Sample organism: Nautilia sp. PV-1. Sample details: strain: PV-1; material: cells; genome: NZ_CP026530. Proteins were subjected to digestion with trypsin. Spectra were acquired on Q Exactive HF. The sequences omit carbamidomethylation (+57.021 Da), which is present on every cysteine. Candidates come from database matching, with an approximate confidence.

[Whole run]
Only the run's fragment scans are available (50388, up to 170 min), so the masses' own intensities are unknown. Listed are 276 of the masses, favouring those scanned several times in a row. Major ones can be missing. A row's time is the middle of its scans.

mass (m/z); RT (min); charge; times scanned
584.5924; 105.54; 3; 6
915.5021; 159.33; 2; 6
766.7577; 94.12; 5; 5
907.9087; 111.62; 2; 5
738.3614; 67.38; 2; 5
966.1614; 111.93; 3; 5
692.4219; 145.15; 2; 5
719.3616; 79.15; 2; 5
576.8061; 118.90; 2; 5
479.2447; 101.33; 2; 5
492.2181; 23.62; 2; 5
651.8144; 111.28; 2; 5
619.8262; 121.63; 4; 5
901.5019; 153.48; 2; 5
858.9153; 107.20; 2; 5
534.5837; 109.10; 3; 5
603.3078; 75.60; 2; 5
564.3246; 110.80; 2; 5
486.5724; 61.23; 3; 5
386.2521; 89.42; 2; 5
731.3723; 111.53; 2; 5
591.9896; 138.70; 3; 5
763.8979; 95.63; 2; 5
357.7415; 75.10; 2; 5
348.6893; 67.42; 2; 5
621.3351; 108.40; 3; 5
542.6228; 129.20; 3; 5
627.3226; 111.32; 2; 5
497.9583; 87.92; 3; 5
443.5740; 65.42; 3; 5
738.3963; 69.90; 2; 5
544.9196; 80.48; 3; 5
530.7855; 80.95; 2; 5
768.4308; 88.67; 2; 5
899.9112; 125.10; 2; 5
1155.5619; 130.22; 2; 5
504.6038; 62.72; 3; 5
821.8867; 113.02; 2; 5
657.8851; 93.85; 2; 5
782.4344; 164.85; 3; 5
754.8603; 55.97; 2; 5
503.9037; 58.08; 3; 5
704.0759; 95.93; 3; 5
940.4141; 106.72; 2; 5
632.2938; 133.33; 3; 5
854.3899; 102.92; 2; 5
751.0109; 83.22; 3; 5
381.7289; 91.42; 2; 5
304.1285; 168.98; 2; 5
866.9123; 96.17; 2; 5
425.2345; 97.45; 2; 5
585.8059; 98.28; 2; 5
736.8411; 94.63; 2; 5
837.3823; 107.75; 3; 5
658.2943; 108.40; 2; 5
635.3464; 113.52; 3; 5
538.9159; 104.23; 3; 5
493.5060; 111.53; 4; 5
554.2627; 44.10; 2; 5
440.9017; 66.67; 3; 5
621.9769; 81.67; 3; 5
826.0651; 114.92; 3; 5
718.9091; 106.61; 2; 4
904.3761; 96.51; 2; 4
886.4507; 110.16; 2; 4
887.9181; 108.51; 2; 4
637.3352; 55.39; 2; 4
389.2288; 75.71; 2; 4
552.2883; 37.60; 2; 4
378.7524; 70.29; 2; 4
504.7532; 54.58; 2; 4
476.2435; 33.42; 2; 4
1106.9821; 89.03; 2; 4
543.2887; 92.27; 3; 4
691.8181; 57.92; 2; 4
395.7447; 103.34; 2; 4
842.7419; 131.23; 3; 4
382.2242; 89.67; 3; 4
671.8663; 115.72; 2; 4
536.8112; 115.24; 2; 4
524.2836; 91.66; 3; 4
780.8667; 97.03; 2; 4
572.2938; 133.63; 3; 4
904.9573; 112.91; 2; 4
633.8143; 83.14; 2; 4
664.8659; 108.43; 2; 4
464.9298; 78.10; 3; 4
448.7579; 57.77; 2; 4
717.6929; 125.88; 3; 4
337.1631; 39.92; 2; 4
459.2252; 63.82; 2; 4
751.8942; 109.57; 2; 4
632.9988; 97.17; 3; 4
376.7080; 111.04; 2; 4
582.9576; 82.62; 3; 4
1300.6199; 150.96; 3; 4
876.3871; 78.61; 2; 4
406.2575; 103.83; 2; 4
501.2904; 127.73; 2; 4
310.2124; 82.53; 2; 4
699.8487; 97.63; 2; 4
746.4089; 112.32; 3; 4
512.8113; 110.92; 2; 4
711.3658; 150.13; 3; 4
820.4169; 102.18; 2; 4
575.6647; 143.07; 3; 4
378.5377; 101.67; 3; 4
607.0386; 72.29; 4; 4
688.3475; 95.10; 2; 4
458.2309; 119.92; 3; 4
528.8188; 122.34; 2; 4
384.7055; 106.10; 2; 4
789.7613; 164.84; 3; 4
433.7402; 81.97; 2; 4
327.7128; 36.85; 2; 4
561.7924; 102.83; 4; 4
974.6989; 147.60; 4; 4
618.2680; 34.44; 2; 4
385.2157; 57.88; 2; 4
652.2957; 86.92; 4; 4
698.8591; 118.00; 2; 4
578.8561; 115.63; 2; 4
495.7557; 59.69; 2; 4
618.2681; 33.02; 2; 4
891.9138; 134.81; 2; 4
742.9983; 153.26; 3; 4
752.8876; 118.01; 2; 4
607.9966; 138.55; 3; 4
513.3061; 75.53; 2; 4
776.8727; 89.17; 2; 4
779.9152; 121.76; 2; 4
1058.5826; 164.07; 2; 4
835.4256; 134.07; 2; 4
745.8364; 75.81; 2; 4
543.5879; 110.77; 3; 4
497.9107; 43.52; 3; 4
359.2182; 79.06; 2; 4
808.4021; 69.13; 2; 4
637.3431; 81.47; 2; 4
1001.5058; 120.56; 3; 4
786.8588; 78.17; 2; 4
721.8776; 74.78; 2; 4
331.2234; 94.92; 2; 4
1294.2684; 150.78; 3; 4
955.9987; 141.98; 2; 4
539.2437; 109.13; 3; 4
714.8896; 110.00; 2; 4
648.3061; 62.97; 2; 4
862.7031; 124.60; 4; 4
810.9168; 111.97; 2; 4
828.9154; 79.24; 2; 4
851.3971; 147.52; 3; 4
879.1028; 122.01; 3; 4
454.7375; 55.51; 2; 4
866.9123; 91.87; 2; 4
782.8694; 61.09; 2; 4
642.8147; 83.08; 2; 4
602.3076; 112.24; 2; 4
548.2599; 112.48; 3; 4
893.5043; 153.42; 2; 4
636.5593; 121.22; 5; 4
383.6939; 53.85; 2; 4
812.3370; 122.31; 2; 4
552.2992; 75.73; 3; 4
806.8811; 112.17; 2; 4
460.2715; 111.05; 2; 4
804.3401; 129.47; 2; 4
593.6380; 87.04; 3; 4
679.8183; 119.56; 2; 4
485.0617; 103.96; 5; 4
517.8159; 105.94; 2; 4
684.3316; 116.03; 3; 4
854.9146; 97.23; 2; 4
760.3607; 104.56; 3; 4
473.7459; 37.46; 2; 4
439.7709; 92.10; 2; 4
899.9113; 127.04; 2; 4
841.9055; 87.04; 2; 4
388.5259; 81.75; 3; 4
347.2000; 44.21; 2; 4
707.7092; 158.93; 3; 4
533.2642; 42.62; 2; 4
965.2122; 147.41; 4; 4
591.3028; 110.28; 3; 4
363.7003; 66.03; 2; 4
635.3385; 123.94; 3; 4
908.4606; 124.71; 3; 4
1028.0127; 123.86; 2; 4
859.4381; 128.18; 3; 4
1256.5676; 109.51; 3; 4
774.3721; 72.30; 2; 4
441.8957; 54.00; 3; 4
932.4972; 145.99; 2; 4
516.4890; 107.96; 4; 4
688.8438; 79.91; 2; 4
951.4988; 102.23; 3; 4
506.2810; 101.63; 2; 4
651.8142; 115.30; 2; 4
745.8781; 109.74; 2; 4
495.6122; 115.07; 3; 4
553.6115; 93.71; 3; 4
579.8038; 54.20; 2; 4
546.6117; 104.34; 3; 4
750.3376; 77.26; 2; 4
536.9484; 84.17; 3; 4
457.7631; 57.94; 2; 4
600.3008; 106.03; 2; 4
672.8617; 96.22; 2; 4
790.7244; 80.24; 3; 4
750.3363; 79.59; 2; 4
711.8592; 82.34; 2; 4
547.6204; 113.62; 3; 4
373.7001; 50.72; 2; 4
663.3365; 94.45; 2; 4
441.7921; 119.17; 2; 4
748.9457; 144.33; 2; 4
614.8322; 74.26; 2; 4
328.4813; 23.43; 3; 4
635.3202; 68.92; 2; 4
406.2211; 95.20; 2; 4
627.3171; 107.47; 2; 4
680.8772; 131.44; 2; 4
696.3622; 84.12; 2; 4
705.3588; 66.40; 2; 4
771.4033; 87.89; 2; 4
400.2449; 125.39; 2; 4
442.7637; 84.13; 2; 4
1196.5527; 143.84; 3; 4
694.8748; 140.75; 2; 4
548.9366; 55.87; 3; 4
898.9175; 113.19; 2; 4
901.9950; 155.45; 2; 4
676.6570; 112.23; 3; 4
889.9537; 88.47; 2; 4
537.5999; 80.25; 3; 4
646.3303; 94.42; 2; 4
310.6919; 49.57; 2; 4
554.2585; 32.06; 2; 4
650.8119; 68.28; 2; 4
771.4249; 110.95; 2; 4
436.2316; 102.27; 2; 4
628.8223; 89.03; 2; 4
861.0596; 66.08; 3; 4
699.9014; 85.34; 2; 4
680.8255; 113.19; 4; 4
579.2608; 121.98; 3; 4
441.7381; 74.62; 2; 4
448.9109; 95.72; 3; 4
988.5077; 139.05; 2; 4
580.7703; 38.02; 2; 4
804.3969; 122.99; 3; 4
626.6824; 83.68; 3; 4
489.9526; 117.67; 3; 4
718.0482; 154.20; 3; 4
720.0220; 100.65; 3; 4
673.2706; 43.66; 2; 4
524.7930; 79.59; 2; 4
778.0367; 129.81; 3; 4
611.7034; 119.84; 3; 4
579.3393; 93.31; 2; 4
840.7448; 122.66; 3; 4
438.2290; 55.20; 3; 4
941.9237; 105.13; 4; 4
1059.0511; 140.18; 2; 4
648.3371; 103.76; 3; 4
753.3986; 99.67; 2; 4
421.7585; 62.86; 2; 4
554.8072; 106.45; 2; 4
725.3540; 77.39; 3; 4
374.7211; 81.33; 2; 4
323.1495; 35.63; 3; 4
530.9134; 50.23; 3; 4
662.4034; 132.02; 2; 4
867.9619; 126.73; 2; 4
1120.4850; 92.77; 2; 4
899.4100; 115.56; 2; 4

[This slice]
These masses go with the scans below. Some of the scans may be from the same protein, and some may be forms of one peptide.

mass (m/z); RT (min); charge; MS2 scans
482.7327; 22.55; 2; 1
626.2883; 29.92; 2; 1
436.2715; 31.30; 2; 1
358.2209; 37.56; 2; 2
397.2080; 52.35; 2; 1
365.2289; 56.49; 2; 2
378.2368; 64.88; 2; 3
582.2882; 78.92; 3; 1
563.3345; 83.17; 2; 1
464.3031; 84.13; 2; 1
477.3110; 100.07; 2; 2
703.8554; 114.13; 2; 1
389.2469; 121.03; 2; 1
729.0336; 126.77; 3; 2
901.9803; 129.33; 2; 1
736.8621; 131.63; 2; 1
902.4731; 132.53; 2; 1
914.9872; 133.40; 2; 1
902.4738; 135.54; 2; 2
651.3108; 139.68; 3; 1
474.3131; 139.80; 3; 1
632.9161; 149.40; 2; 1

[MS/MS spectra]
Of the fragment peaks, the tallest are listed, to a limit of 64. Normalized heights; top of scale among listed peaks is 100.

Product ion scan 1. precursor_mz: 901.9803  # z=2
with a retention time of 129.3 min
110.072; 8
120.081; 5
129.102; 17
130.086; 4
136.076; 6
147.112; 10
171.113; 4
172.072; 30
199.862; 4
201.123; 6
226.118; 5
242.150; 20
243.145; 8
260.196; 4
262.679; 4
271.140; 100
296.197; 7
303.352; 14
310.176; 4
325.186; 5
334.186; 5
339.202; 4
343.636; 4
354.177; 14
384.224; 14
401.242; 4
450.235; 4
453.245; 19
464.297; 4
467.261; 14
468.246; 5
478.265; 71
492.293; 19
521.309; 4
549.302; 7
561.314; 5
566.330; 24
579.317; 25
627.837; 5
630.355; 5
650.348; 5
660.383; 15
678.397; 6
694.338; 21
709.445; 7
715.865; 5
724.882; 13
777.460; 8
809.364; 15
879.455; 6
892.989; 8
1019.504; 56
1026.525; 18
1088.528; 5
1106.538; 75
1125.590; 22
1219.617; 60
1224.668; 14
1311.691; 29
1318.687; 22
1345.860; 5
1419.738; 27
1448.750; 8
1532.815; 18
Best hit: NGVLTVISPIDDTPAYK
Estimated confidence: 0.99
Source protein: Tail-specific protease (NAMH_0652, B9L8V6, Nautilia profundicola)
Assigned peaks:
- 147.112: y1
- 310.176: y2
- 478.265: y4
- 579.317: y5
- 694.338: y6
- 809.364: y7
- 1019.504: y9
- 1106.538: y10
- 1219.617: y11
- 1318.687: y12
- 1419.738: y13
- 1532.815: y14
- 172.072: b2
- 271.140: b3
- 384.224: b4
- 129.102: y1-18
- 130.086: y1-17
- 1088.528: y10-18
- 467.261: b5-18
- 468.246: b5-17
- 566.330: b6-18
- 243.145: a3
- 201.123: int. TV
- 401.242: int. TVIS
- 136.076: immonium Y

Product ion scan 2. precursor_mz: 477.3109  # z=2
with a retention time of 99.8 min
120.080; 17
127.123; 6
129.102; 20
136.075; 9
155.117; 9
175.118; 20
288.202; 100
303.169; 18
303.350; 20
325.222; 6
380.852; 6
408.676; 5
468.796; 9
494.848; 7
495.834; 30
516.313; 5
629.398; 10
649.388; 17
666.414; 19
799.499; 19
Best hit: [Delta:H(2)C(2)]-KGIIIDLR
Estimated confidence: 0.90
Source protein: Tail-specific protease (NAMH_0652, B9L8V6, Nautilia profundicola)
Assigned peaks:
- 175.118: y1
- 288.202: y2
- 516.313: y4
- 629.398: y5
- 799.499: y7
- 155.117: b1
- 325.222: b3
- 666.414: b6
- 649.388: b6-17
- 127.123: a1
- 468.796: precursor-17^2+

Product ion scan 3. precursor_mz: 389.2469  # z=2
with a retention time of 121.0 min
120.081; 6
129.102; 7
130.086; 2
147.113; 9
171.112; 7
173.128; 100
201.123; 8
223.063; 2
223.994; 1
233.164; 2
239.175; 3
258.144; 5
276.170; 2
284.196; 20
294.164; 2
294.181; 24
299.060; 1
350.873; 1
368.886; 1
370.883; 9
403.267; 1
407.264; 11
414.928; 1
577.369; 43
Best hit: SLGLLFK
Estimated confidence: 0.98
Source protein: diguanylate cyclase (NAMH_1485, B9L689, Nautilia profundicola)
Assigned peaks:
- 147.113: y1
- 294.181: y2
- 407.264: y3
- 577.369: y5
- 201.123: b2
- 258.144: b3
- 129.102: y1-18
- 130.086: y1-17
- 276.170: y2-18
- 173.128: a2
- 171.112: int. LG
- 284.196: int. LGL
- 120.081: immonium F

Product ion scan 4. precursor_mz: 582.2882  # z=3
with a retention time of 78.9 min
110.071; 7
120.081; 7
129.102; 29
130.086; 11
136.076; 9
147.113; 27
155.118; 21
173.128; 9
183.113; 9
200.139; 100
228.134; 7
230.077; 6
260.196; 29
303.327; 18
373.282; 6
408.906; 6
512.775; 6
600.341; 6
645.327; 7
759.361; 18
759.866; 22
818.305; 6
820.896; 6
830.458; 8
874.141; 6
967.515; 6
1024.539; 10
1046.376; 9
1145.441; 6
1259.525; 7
Best hit: NINDTYGHDAGDVILK
Estimated confidence: 0.90
Source protein: diguanylate cyclase (NAMH_1485, B9L689, Nautilia profundicola)
Assigned peaks:
- 147.113: y1
- 260.196: y2
- 373.282: y3
- 830.458: y8
- 967.515: y9
- 1024.539: y10
- 512.775: y10^2+
- 759.361: y14^2+
- 228.134: b2
- 129.102: y1-18
- 130.086: y1-17
- 200.139: a2
- 230.077: int. ND
- 110.071: immonium H
- 136.076: immonium Y
- 759.866: y14^2+ isotope

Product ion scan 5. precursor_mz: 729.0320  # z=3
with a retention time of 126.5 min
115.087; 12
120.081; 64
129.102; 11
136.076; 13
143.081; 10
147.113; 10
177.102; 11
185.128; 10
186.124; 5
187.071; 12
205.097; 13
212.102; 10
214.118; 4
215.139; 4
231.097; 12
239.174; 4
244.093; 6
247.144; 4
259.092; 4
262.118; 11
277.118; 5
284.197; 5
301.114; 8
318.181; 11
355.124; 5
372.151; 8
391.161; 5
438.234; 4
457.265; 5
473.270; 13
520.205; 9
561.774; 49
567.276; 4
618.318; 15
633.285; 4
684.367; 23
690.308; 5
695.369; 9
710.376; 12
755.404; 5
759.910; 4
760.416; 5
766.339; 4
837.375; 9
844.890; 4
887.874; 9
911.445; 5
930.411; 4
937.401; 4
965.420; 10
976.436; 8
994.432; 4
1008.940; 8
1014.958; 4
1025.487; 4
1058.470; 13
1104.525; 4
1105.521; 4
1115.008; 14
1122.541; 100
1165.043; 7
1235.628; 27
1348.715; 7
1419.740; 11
Best hit: FGGEEFVAILPNTDKEGAYK
Estimated confidence: 0.99
Source protein: diguanylate cyclase (NAMH_1485, B9L689, Nautilia profundicola)
Assigned peaks:
- 147.113: y1
- 438.234: y4
- 567.276: y5
- 695.369: y6
- 911.445: y8
- 1025.487: y9
- 1122.541: y10
- 561.774: y10^2+
- 1235.628: y11
- 618.318: y11^2+
- 1348.715: y12
- 1419.740: y13
- 710.376: y13^2+
- 759.910: y14^2+
- 205.097: b2
- 262.118: b3
- 391.161: b4
- 520.205: b5
- 766.339: b7
- 837.375: b8
- 129.102: y1-18
- 1104.525: y10-18
- 1105.521: y10-17
- 177.102: a2
- 185.128: int. AI
- 187.071: int. GE
- 212.102: int. PN
- 231.097: int. EE-28
- 244.093: int. GGE
- 247.144: int. FV
- 259.092: int. EE
- 277.118: int. EF
- 284.197: int. VAI
- 318.181: int. FVA
- 120.081: immonium F
- 136.076: immonium Y
- 760.416: y14^2+ isotope

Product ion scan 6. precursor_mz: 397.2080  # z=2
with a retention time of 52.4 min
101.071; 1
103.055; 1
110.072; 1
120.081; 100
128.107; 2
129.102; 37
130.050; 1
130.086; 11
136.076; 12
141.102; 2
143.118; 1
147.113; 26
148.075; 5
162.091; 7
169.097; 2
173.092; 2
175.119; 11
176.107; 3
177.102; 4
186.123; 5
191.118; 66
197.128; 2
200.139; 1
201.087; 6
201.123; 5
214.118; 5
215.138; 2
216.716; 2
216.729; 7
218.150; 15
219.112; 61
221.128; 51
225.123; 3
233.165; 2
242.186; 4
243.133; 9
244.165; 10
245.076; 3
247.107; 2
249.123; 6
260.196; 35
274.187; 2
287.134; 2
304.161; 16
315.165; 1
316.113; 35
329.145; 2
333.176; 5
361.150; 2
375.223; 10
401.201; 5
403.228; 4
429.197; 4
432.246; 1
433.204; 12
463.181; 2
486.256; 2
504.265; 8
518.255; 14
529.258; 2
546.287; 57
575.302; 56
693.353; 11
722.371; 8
Best hit: AFAEDLK
Estimated confidence: 0.98
Source protein: diguanylate cyclase (NAMH_1485, B9L689, Nautilia profundicola)
Assigned peaks:
- 147.113: y1
- 260.196: y2
- 375.223: y3
- 504.265: y4
- 575.302: y5
- 722.371: y6
- 219.112: b2
- 129.102: y1-18
- 130.086: y1-17
- 242.186: y2-18
- 486.256: y4-18
- 191.118: a2
- 173.092: int. AE-28
- 201.087: int. AE
- 245.076: int. ED
- 316.113: int. AED
- 429.197: int. AEDL
- 463.181: int. FAED
- 120.081: immonium F

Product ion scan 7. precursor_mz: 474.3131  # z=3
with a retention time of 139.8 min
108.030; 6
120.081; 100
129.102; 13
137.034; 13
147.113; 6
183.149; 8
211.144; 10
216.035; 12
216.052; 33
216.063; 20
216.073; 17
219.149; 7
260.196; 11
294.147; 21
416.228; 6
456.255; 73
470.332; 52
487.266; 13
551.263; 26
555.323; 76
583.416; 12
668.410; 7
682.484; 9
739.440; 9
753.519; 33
Best hit: RALDVIAVLPIIK
Estimated confidence: 0.99
Source protein: diguanylate cyclase (NAMH_1485, B9L689, Nautilia profundicola)
Assigned peaks:
- 147.113: y1
- 260.196: y2
- 470.332: y4
- 583.416: y5
- 682.484: y6
- 753.519: y7
- 456.255: b4
- 555.323: b5
- 668.410: b6
- 739.440: b7
- 129.102: y1-18
- 183.149: int. LP-28
- 211.144: int. LP

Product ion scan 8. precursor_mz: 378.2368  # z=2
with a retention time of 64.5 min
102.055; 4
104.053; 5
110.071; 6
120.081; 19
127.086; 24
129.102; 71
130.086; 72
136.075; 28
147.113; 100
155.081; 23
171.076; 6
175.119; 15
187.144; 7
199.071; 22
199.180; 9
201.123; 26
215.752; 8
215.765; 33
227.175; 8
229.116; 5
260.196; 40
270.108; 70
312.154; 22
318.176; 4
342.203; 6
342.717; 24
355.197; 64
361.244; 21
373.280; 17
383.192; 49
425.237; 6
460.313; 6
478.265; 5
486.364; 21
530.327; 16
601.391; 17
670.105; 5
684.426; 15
Best hit: unknown

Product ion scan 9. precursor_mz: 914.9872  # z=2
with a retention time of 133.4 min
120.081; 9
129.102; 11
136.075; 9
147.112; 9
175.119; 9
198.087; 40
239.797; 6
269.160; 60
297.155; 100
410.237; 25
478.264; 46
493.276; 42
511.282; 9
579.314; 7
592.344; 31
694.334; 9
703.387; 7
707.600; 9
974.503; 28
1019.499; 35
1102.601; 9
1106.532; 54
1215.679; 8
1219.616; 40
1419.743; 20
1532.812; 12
Against scan 1, this peptide measures about 26.01 Da heavier. The peaks in common include that scan's y4, y5, y6, y9, y10, y11, y13 and y14. Moved by the same mass: that scan's b2 to 198.087, b3 to 297.155, b4 to 410.237.
Best hit: [Delta:H(2)C(2)]-NGVLTVISPIDDTPAYK
Estimated confidence: 0.90
Source protein: Tail-specific protease (NAMH_0652, B9L8V6, Nautilia profundicola)
Assigned peaks:
- 147.112: y1
- 478.264: y4
- 579.314: y5
- 694.334: y6
- 1019.499: y9
- 1106.532: y10
- 1219.616: y11
- 1419.743: y13
- 1532.812: y14
- 198.087: b2
- 297.155: b3
- 410.237: b4
- 511.282: b5
- 129.102: y1-18
- 493.276: b5-18
- 592.344: b6-18
- 269.160: a3
- 136.075: immonium Y

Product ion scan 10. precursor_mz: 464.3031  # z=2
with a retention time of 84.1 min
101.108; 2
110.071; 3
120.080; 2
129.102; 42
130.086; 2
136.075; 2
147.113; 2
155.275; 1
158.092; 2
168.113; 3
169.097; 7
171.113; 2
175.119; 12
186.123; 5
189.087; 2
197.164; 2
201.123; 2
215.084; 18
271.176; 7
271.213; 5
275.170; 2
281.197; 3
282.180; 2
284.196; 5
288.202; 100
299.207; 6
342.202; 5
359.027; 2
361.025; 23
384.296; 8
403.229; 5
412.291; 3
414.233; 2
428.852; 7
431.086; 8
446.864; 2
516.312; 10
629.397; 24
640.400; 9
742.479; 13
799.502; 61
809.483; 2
Compared with scan 2, the neutral mass is about 26.02 Da lighter. Recurring here: that scan's y1, y2, y4, y5 and y7. Moved by the same mass: scan 2's b3 to 299.207, b6 to 640.400.
Best hit: KGIIIDLR
Estimated confidence: 0.99
Source protein: Tail-specific protease (NAMH_0652, B9L8V6, Nautilia profundicola)
Assigned peaks:
- 175.119: y1
- 288.202: y2
- 403.229: y3
- 516.312: y4
- 629.397: y5
- 742.479: y6
- 799.502: y7
- 186.123: b2
- 299.207: b3
- 412.291: b4
- 640.400: b6
- 158.092: y1-17
- 271.176: y2-17
- 168.113: b2-18
- 169.097: b2-17
- 281.197: b3-18
- 282.180: b3-17
- 101.108: a1
- 271.213: a3
- 384.296: a4
- 171.113: int. GI
- 284.196: int. GII
- 342.202: int. IID

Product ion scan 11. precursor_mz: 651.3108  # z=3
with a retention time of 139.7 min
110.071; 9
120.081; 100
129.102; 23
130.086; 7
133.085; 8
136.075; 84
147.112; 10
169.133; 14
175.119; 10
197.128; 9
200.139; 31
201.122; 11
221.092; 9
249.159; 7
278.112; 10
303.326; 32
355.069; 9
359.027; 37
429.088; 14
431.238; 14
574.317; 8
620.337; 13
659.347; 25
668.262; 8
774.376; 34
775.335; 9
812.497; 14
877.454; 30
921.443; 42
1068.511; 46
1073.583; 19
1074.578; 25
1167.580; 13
Best hit: YGTNYSVVFFDIDHFK
Estimated confidence: 0.99
Source protein: diguanylate cyclase (NAMH_1485, B9L689, Nautilia profundicola)
Assigned peaks:
- 147.112: y1
- 431.238: y3
- 659.347: y5
- 774.376: y6
- 921.443: y7
- 1068.511: y8
- 1167.580: y9
- 221.092: b2
- 129.102: y1-18
- 130.086: y1-17
- 668.262: b6-18
- 278.112: int. NY
- 110.071: immonium H
- 120.081: immonium F
- 136.075: immonium Y

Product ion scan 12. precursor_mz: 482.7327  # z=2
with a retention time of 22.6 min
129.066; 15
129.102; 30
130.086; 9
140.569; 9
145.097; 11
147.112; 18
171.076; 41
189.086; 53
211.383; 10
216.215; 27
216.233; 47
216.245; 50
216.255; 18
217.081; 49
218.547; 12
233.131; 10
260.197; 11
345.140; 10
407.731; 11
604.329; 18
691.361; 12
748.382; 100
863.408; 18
Best hit: TDGSSQEIK
Estimated confidence: 0.99
Source protein: diguanylate cyclase (NAMH_1485, B9L689, Nautilia profundicola)
Assigned peaks:
- 147.112: y1
- 260.197: y2
- 604.329: y5
- 691.361: y6
- 748.382: y7
- 863.408: y8
- 217.081: b2
- 129.102: y1-18
- 130.086: y1-17
- 189.086: a2
- 345.140: int. SQE

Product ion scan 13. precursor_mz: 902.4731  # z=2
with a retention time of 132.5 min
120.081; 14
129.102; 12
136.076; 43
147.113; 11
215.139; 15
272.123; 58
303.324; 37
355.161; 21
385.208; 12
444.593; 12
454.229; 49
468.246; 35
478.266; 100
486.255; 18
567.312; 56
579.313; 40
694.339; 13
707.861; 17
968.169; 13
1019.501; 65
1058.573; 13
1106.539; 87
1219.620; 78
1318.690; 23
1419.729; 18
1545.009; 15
Compared with scan 1, the neutral mass is about 0.99 Da heavier. Shared peaks include that scan's y4, y5, y6, y9, y10, y11, y12 and y13. Moved by the same mass: that scan's b3 to 272.123, b4 to 385.208.
Best hit: N[Deamidated]GVLTVISPIDDTPAYK
Estimated confidence: 0.98
Source protein: Tail-specific protease (NAMH_0652, B9L8V6, Nautilia profundicola)
Assigned peaks:
- 147.113: y1
- 478.266: y4
- 579.313: y5
- 694.339: y6
- 1019.501: y9
- 1106.539: y10
- 1219.620: y11
- 1318.690: y12
- 1419.729: y13
- 272.123: b3
- 385.208: b4
- 486.255: b5
- 129.102: y1-18
- 468.246: b5-18
- 567.312: b6-18
- 215.139: int. LT
- 136.076: immonium Y

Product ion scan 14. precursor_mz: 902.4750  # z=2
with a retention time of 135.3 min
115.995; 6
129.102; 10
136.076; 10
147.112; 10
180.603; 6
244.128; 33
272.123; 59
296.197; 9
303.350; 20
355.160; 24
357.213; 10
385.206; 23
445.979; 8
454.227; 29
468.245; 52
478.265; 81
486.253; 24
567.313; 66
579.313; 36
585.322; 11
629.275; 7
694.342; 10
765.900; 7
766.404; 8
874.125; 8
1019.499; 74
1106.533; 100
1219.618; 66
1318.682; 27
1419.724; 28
Same precursor as scan 13, but 3 min later. The peaks in common include that scan's y4, y5, y6, y9, y10, y11, y12 and y13.
Best hit: N[Deamidated]GVLTVISPIDDTPAYK
Estimated confidence: 0.98
Source protein: Tail-specific protease (NAMH_0652, B9L8V6, Nautilia profundicola)
Assigned peaks:
- 147.112: y1
- 478.265: y4
- 579.313: y5
- 694.342: y6
- 1019.499: y9
- 1106.533: y10
- 1219.618: y11
- 1318.682: y12
- 1419.724: y13
- 272.123: b3
- 385.206: b4
- 486.253: b5
- 585.322: b6
- 129.102: y1-18
- 468.245: b5-18
- 567.313: b6-18
- 244.128: a3
- 357.213: a4
- 136.076: immonium Y

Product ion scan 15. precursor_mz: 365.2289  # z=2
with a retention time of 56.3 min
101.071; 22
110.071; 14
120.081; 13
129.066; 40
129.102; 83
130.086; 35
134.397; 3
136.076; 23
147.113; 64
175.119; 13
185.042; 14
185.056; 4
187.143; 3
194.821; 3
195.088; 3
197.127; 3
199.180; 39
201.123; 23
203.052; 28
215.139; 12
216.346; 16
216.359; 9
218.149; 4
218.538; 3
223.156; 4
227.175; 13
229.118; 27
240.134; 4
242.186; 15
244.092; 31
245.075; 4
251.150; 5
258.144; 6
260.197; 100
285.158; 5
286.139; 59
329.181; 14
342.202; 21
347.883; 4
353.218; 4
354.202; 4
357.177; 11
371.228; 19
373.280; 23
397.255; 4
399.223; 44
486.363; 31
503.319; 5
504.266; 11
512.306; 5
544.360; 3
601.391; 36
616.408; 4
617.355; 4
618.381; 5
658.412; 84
Best hit: AGDIILK
Estimated confidence: 0.99
Source protein: Tail-specific protease (NAMH_0652, B9L8V6, Nautilia profundicola)
Assigned peaks:
- 147.113: y1
- 260.197: y2
- 373.280: y3
- 486.363: y4
- 601.391: y5
- 658.412: y6
- 129.066: b2
- 244.092: b3
- 357.177: b4
- 129.102: y1-18
- 130.086: y1-17
- 242.186: y2-18
- 101.071: a2
- 329.181: a4
- 199.180: int. II-28
- 201.123: int. DI-28
- 227.175: int. II
- 229.118: int. DI
- 286.139: int. GDI
- 342.202: int. DII
- 399.223: int. GDII

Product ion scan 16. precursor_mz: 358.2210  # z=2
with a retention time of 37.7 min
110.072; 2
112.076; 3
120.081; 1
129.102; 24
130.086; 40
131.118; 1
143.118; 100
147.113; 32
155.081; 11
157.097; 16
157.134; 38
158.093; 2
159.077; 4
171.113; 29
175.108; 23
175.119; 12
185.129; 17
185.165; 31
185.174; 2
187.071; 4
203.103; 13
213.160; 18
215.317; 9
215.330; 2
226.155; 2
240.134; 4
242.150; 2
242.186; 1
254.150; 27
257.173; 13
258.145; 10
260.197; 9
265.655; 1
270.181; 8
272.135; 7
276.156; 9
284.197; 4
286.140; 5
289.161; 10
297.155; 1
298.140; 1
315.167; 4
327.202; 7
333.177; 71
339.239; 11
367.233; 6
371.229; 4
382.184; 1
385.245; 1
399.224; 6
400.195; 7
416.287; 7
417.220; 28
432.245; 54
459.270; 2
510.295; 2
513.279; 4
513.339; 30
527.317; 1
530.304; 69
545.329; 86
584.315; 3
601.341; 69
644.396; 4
Best hit: AVIVGEK
Estimated confidence: 0.95
Source protein: Tail-specific protease (NAMH_0652, B9L8V6, Nautilia profundicola)
Assigned peaks:
- 147.113: y1
- 276.156: y2
- 333.177: y3
- 432.245: y4
- 545.329: y5
- 644.396: y6
- 171.113: b2
- 284.197: b3
- 129.102: y1-18
- 130.086: y1-17
- 258.145: y2-18
- 315.167: y3-18
- 527.317: y5-18
- 143.118: a2
- 157.097: int. VG
- 159.077: int. GE-28
- 185.165: int. VI-28
- 187.071: int. GE
- 213.160: int. VI
- 270.181: int. IVG
- 286.140: int. VGE
- 399.224: int. IVGE

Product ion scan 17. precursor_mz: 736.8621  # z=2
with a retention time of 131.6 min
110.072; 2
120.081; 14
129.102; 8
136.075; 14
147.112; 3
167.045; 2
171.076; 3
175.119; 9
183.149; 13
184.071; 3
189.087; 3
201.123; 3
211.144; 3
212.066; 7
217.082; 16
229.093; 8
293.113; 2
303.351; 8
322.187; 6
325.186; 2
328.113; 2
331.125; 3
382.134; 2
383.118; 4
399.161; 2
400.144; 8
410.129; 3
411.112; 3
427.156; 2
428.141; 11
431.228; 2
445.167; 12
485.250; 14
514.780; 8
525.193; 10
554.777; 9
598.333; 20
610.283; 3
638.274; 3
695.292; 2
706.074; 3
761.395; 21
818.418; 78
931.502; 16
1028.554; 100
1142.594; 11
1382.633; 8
Best hit: TDNNPIGYLYFR
Estimated confidence: 0.99
Source protein: Peptidase, M16 family (NAMH_0954, B9L9P8, Nautilia profundicola)
Assigned peaks:
- 175.119: y1
- 322.187: y2
- 485.250: y3
- 598.333: y4
- 761.395: y5
- 818.418: y6
- 931.502: y7
- 1028.554: y8
- 514.780: y8^2+
- 1142.594: y9
- 217.082: b2
- 331.125: b3
- 445.167: b4
- 427.156: b4-18
- 428.141: b4-17
- 525.193: b5-17
- 638.274: b6-17
- 695.292: b7-17
- 189.087: a2
- 183.149: int. PI-28
- 211.144: int. PI
- 229.093: int. NN
- 325.186: int. NPI
- 431.228: int. PIGY
- 120.081: immonium F
- 136.075: immonium Y

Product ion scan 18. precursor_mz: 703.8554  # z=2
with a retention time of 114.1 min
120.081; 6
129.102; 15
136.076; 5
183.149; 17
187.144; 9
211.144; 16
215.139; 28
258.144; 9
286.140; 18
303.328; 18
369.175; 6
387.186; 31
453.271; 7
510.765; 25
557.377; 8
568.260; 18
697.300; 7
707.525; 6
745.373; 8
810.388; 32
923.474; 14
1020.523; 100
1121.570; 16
Best hit: GDITPLLEYED[Methyl]K
Estimated confidence: 0.80
Close rivals: GDITPLLEYE[Methyl]DK [0.10]
The fragments leave the site open.
Source protein: Peptidase, M16 family (NAMH_0954, B9L9P8, Nautilia profundicola)
Assigned peaks, taking the likeliest candidate:
- 568.260: y4
- 697.300: y5
- 810.388: y6
- 923.474: y7
- 1020.523: y8
- 510.765: y8^2+
- 1121.570: y9
- 286.140: b3
- 387.186: b4
- 129.102: y1-18
- 369.175: b4-18
- 258.144: a3
- 183.149: int. PL-28
- 187.144: int. IT-28
- 211.144: int. PL
- 215.139: int. IT
- 453.271: int. PLLE
- 745.373: int. PLLEYE
- 136.076: immonium Y

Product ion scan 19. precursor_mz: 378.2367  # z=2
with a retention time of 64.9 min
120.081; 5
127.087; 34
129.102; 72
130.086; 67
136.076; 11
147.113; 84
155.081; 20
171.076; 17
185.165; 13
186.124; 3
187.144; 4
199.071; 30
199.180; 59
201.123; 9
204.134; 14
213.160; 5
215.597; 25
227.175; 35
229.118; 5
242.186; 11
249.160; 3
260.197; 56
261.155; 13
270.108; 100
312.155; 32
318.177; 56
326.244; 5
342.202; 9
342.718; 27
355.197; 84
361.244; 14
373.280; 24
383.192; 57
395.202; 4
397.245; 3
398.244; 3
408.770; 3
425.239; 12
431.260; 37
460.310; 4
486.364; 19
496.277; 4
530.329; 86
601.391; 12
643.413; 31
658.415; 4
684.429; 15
Compared with scan 15, this peptide measures about 26.02 Da heavier. Shared peaks include scan 15's y1, y2, y3, y4, y5 and y6. Shifted by that mass: scan 15's b2 to 155.081, b3 to 270.108, b4 to 383.192.
Best hit: [Delta:H(2)C(2)]-AGDIILK
Estimated confidence: 0.80
Source protein: Tail-specific protease (NAMH_0652, B9L8V6, Nautilia profundicola), if the peptide is right
Assigned peaks:
- 147.113: y1
- 260.197: y2
- 373.280: y3
- 486.364: y4
- 601.391: y5
- 658.415: y6
- 155.081: b2
- 270.108: b3
- 383.192: b4
- 496.277: b5
- 129.102: y1-18
- 130.086: y1-17
- 242.186: y2-18
- 127.087: a2
- 355.197: a4
- 342.202: int. DII

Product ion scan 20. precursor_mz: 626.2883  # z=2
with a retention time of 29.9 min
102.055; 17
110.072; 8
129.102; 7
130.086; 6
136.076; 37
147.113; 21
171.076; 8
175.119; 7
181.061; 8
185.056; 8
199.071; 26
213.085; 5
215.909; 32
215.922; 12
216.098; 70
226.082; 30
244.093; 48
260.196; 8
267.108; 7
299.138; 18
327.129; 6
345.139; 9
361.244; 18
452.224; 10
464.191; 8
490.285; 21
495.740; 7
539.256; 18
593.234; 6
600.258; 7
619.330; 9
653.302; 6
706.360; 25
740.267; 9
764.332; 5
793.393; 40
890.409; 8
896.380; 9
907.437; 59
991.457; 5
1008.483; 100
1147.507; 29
Best hit: unidentified

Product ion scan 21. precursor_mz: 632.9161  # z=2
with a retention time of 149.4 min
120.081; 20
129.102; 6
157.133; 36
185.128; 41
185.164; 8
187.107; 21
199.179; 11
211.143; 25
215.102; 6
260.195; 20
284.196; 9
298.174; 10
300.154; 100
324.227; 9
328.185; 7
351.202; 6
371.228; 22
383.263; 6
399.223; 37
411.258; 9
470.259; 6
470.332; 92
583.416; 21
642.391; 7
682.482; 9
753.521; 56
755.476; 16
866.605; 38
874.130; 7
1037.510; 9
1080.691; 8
Against scan 7, the neutral mass is about 156.10 Da lighter. The peaks in common include that scan's y2, y4, y5, y6 and y7. Moved by the same mass: scan 7's b4 to 300.154 (b3 here), b5 to 399.223 (b4 here).
Best hit: ALDVIAVLPIIK
Estimated confidence: 0.99
Source protein: diguanylate cyclase (NAMH_1485, B9L689, Nautilia profundicola)
Assigned peaks:
- 260.195: y2
- 470.332: y4
- 583.416: y5
- 682.482: y6
- 753.521: y7
- 866.605: y8
- 1080.691: y10
- 185.128: b2
- 300.154: b3
- 399.223: b4
- 129.102: y1-18
- 157.133: a2
- 371.228: a4
- 187.107: int. DV-28
- 211.143: int. LP
- 215.102: int. DV
- 284.196: int. VIA
- 324.227: int. LPI
- 328.185: int. LDV
- 383.263: int. VIAV

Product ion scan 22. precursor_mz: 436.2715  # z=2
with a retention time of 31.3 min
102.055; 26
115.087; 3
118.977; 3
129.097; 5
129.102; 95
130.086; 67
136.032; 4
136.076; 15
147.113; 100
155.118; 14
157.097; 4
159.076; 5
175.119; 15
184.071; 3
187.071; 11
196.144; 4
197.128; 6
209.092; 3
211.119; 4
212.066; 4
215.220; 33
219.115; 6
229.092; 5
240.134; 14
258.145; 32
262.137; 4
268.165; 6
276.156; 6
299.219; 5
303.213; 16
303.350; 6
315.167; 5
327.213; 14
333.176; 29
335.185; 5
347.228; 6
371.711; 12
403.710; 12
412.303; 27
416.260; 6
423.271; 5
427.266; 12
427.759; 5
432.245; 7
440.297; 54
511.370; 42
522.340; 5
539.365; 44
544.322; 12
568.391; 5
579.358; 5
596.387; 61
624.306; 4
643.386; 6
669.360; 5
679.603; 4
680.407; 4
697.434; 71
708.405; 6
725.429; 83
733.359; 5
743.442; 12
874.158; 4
Relative to scan 16, the neutral mass is about 156.10 Da heavier. The peaks in common include that scan's y1, y2, y3 and y4. Shifted by that mass: scan 16's b2 to 327.213 (b3 here), b3 to 440.297 (b4 here).
Best hit: RAVIVGEK
Estimated confidence: 0.99
Source protein: Tail-specific protease (NAMH_0652, B9L8V6, Nautilia profundicola)
Assigned peaks:
- 147.113: y1
- 276.156: y2
- 333.176: y3
- 432.245: y4
- 327.213: b3
- 440.297: b4
- 539.365: b5
- 596.387: b6
- 725.429: b7
- 129.102: y1-18
- 130.086: y1-17
- 258.145: y2-18
- 315.167: y3-18
- 211.119: b2-17
- 423.271: b4-17
- 522.340: b5-17
- 579.358: b6-17
- 708.405: b7-17
- 299.219: a3
- 412.303: a4
- 511.370: a5
- 568.391: a6
- 697.434: a7
- 427.266: precursor-18^2+
- 427.759: precursor-17^2+
- 157.097: int. VG
- 159.076: int. GE-28
- 187.071: int. GE
- 102.055: immonium E

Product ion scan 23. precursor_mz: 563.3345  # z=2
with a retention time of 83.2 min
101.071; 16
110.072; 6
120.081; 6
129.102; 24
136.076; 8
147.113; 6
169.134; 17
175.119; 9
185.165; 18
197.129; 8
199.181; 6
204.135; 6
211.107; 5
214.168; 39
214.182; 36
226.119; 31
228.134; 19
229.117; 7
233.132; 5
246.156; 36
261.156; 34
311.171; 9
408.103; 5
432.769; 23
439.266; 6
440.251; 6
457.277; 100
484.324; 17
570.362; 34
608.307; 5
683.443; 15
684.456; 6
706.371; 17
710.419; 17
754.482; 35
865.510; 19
Best hit: GSVQAILPVNK
Estimated confidence: 0.98
Source protein: Tail-specific protease (NAMH_0652, B9L8V6, Nautilia profundicola)
Assigned peaks:
- 147.113: y1
- 261.156: y2
- 457.277: y4
- 570.362: y5
- 683.443: y6
- 754.482: y7
- 865.510: b9
- 129.102: y1-18
- 439.266: y4-18
- 440.251: y4-17
- 226.119: b3-18
- 169.134: int. PV-28
- 197.129: int. PV
- 228.134: int. VQ
- 311.171: int. PVN
- 101.071: immonium Q

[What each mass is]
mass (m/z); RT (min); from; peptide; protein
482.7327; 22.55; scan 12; TDGSSQEIK; diguanylate cyclase (B9L689)
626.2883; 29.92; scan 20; not assigned; -
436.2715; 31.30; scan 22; RAVIVGEK; Tail-specific protease (B9L8V6)
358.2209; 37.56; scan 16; AVIVGEK; Tail-specific protease (B9L8V6)
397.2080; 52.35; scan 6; AFAEDLK; diguanylate cyclase (B9L689)
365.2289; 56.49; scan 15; AGDIILK; Tail-specific protease (B9L8V6)
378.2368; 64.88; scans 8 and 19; [Delta:H(2)C(2)]-AGDIILK (uncertain); Tail-specific protease (B9L8V6), if the peptide is right
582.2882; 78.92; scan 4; NINDTYGHDAGDVILK; diguanylate cyclase (B9L689)
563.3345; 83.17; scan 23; GSVQAILPVNK; Tail-specific protease (B9L8V6)
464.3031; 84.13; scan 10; KGIIIDLR; Tail-specific protease (B9L8V6)
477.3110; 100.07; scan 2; [Delta:H(2)C(2)]-KGIIIDLR; Tail-specific protease (B9L8V6)
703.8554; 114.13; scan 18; GDITPLLEYED[Methyl]K (site uncertain); Peptidase, M16 family (B9L9P8)
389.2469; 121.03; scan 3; SLGLLFK; diguanylate cyclase (B9L689)
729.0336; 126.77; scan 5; FGGEEFVAILPNTDKEGAYK; diguanylate cyclase (B9L689)
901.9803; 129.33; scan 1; NGVLTVISPIDDTPAYK; Tail-specific protease (B9L8V6)
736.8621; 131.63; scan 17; TDNNPIGYLYFR; Peptidase, M16 family (B9L9P8)
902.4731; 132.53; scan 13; N[Deamidated]GVLTVISPIDDTPAYK; Tail-specific protease (B9L8V6)
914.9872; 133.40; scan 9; [Delta:H(2)C(2)]-NGVLTVISPIDDTPAYK; Tail-specific protease (B9L8V6)
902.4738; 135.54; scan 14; N[Deamidated]GVLTVISPIDDTPAYK; Tail-specific protease (B9L8V6)
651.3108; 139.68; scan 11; YGTNYSVVFFDIDHFK; diguanylate cyclase (B9L689)
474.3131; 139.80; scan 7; RALDVIAVLPIIK; diguanylate cyclase (B9L689)
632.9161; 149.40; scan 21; ALDVIAVLPIIK; diguanylate cyclase (B9L689)

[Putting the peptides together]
- Scans 1, 2, 9, 10, 13, 14, 15, 16, 22 and 23: 6 peptides of Tail-specific protease (NAMH_0652, B9L8V6, Nautilia profundicola). These scans cover residues 95-111, 116-122, 214-221, 295-302 and 307-317 of its 416 residues. Scan 19 may belong here too.
- Scans 3, 4, 5, 6, 7, 11, 12 and 21: 8 peptides of diguanylate cyclase (NAMH_1485, B9L689, Nautilia profundicola). These scans cover residues 102-114, 226-232, 271-279, 376-414 and 426-445 of its 512 residues.
- Scans 17 and 18: 2 peptides of Peptidase, M16 family (NAMH_0954, B9L9P8, Nautilia profundicola). These scans cover residues 135-146 and 370-381 of its 408 residues.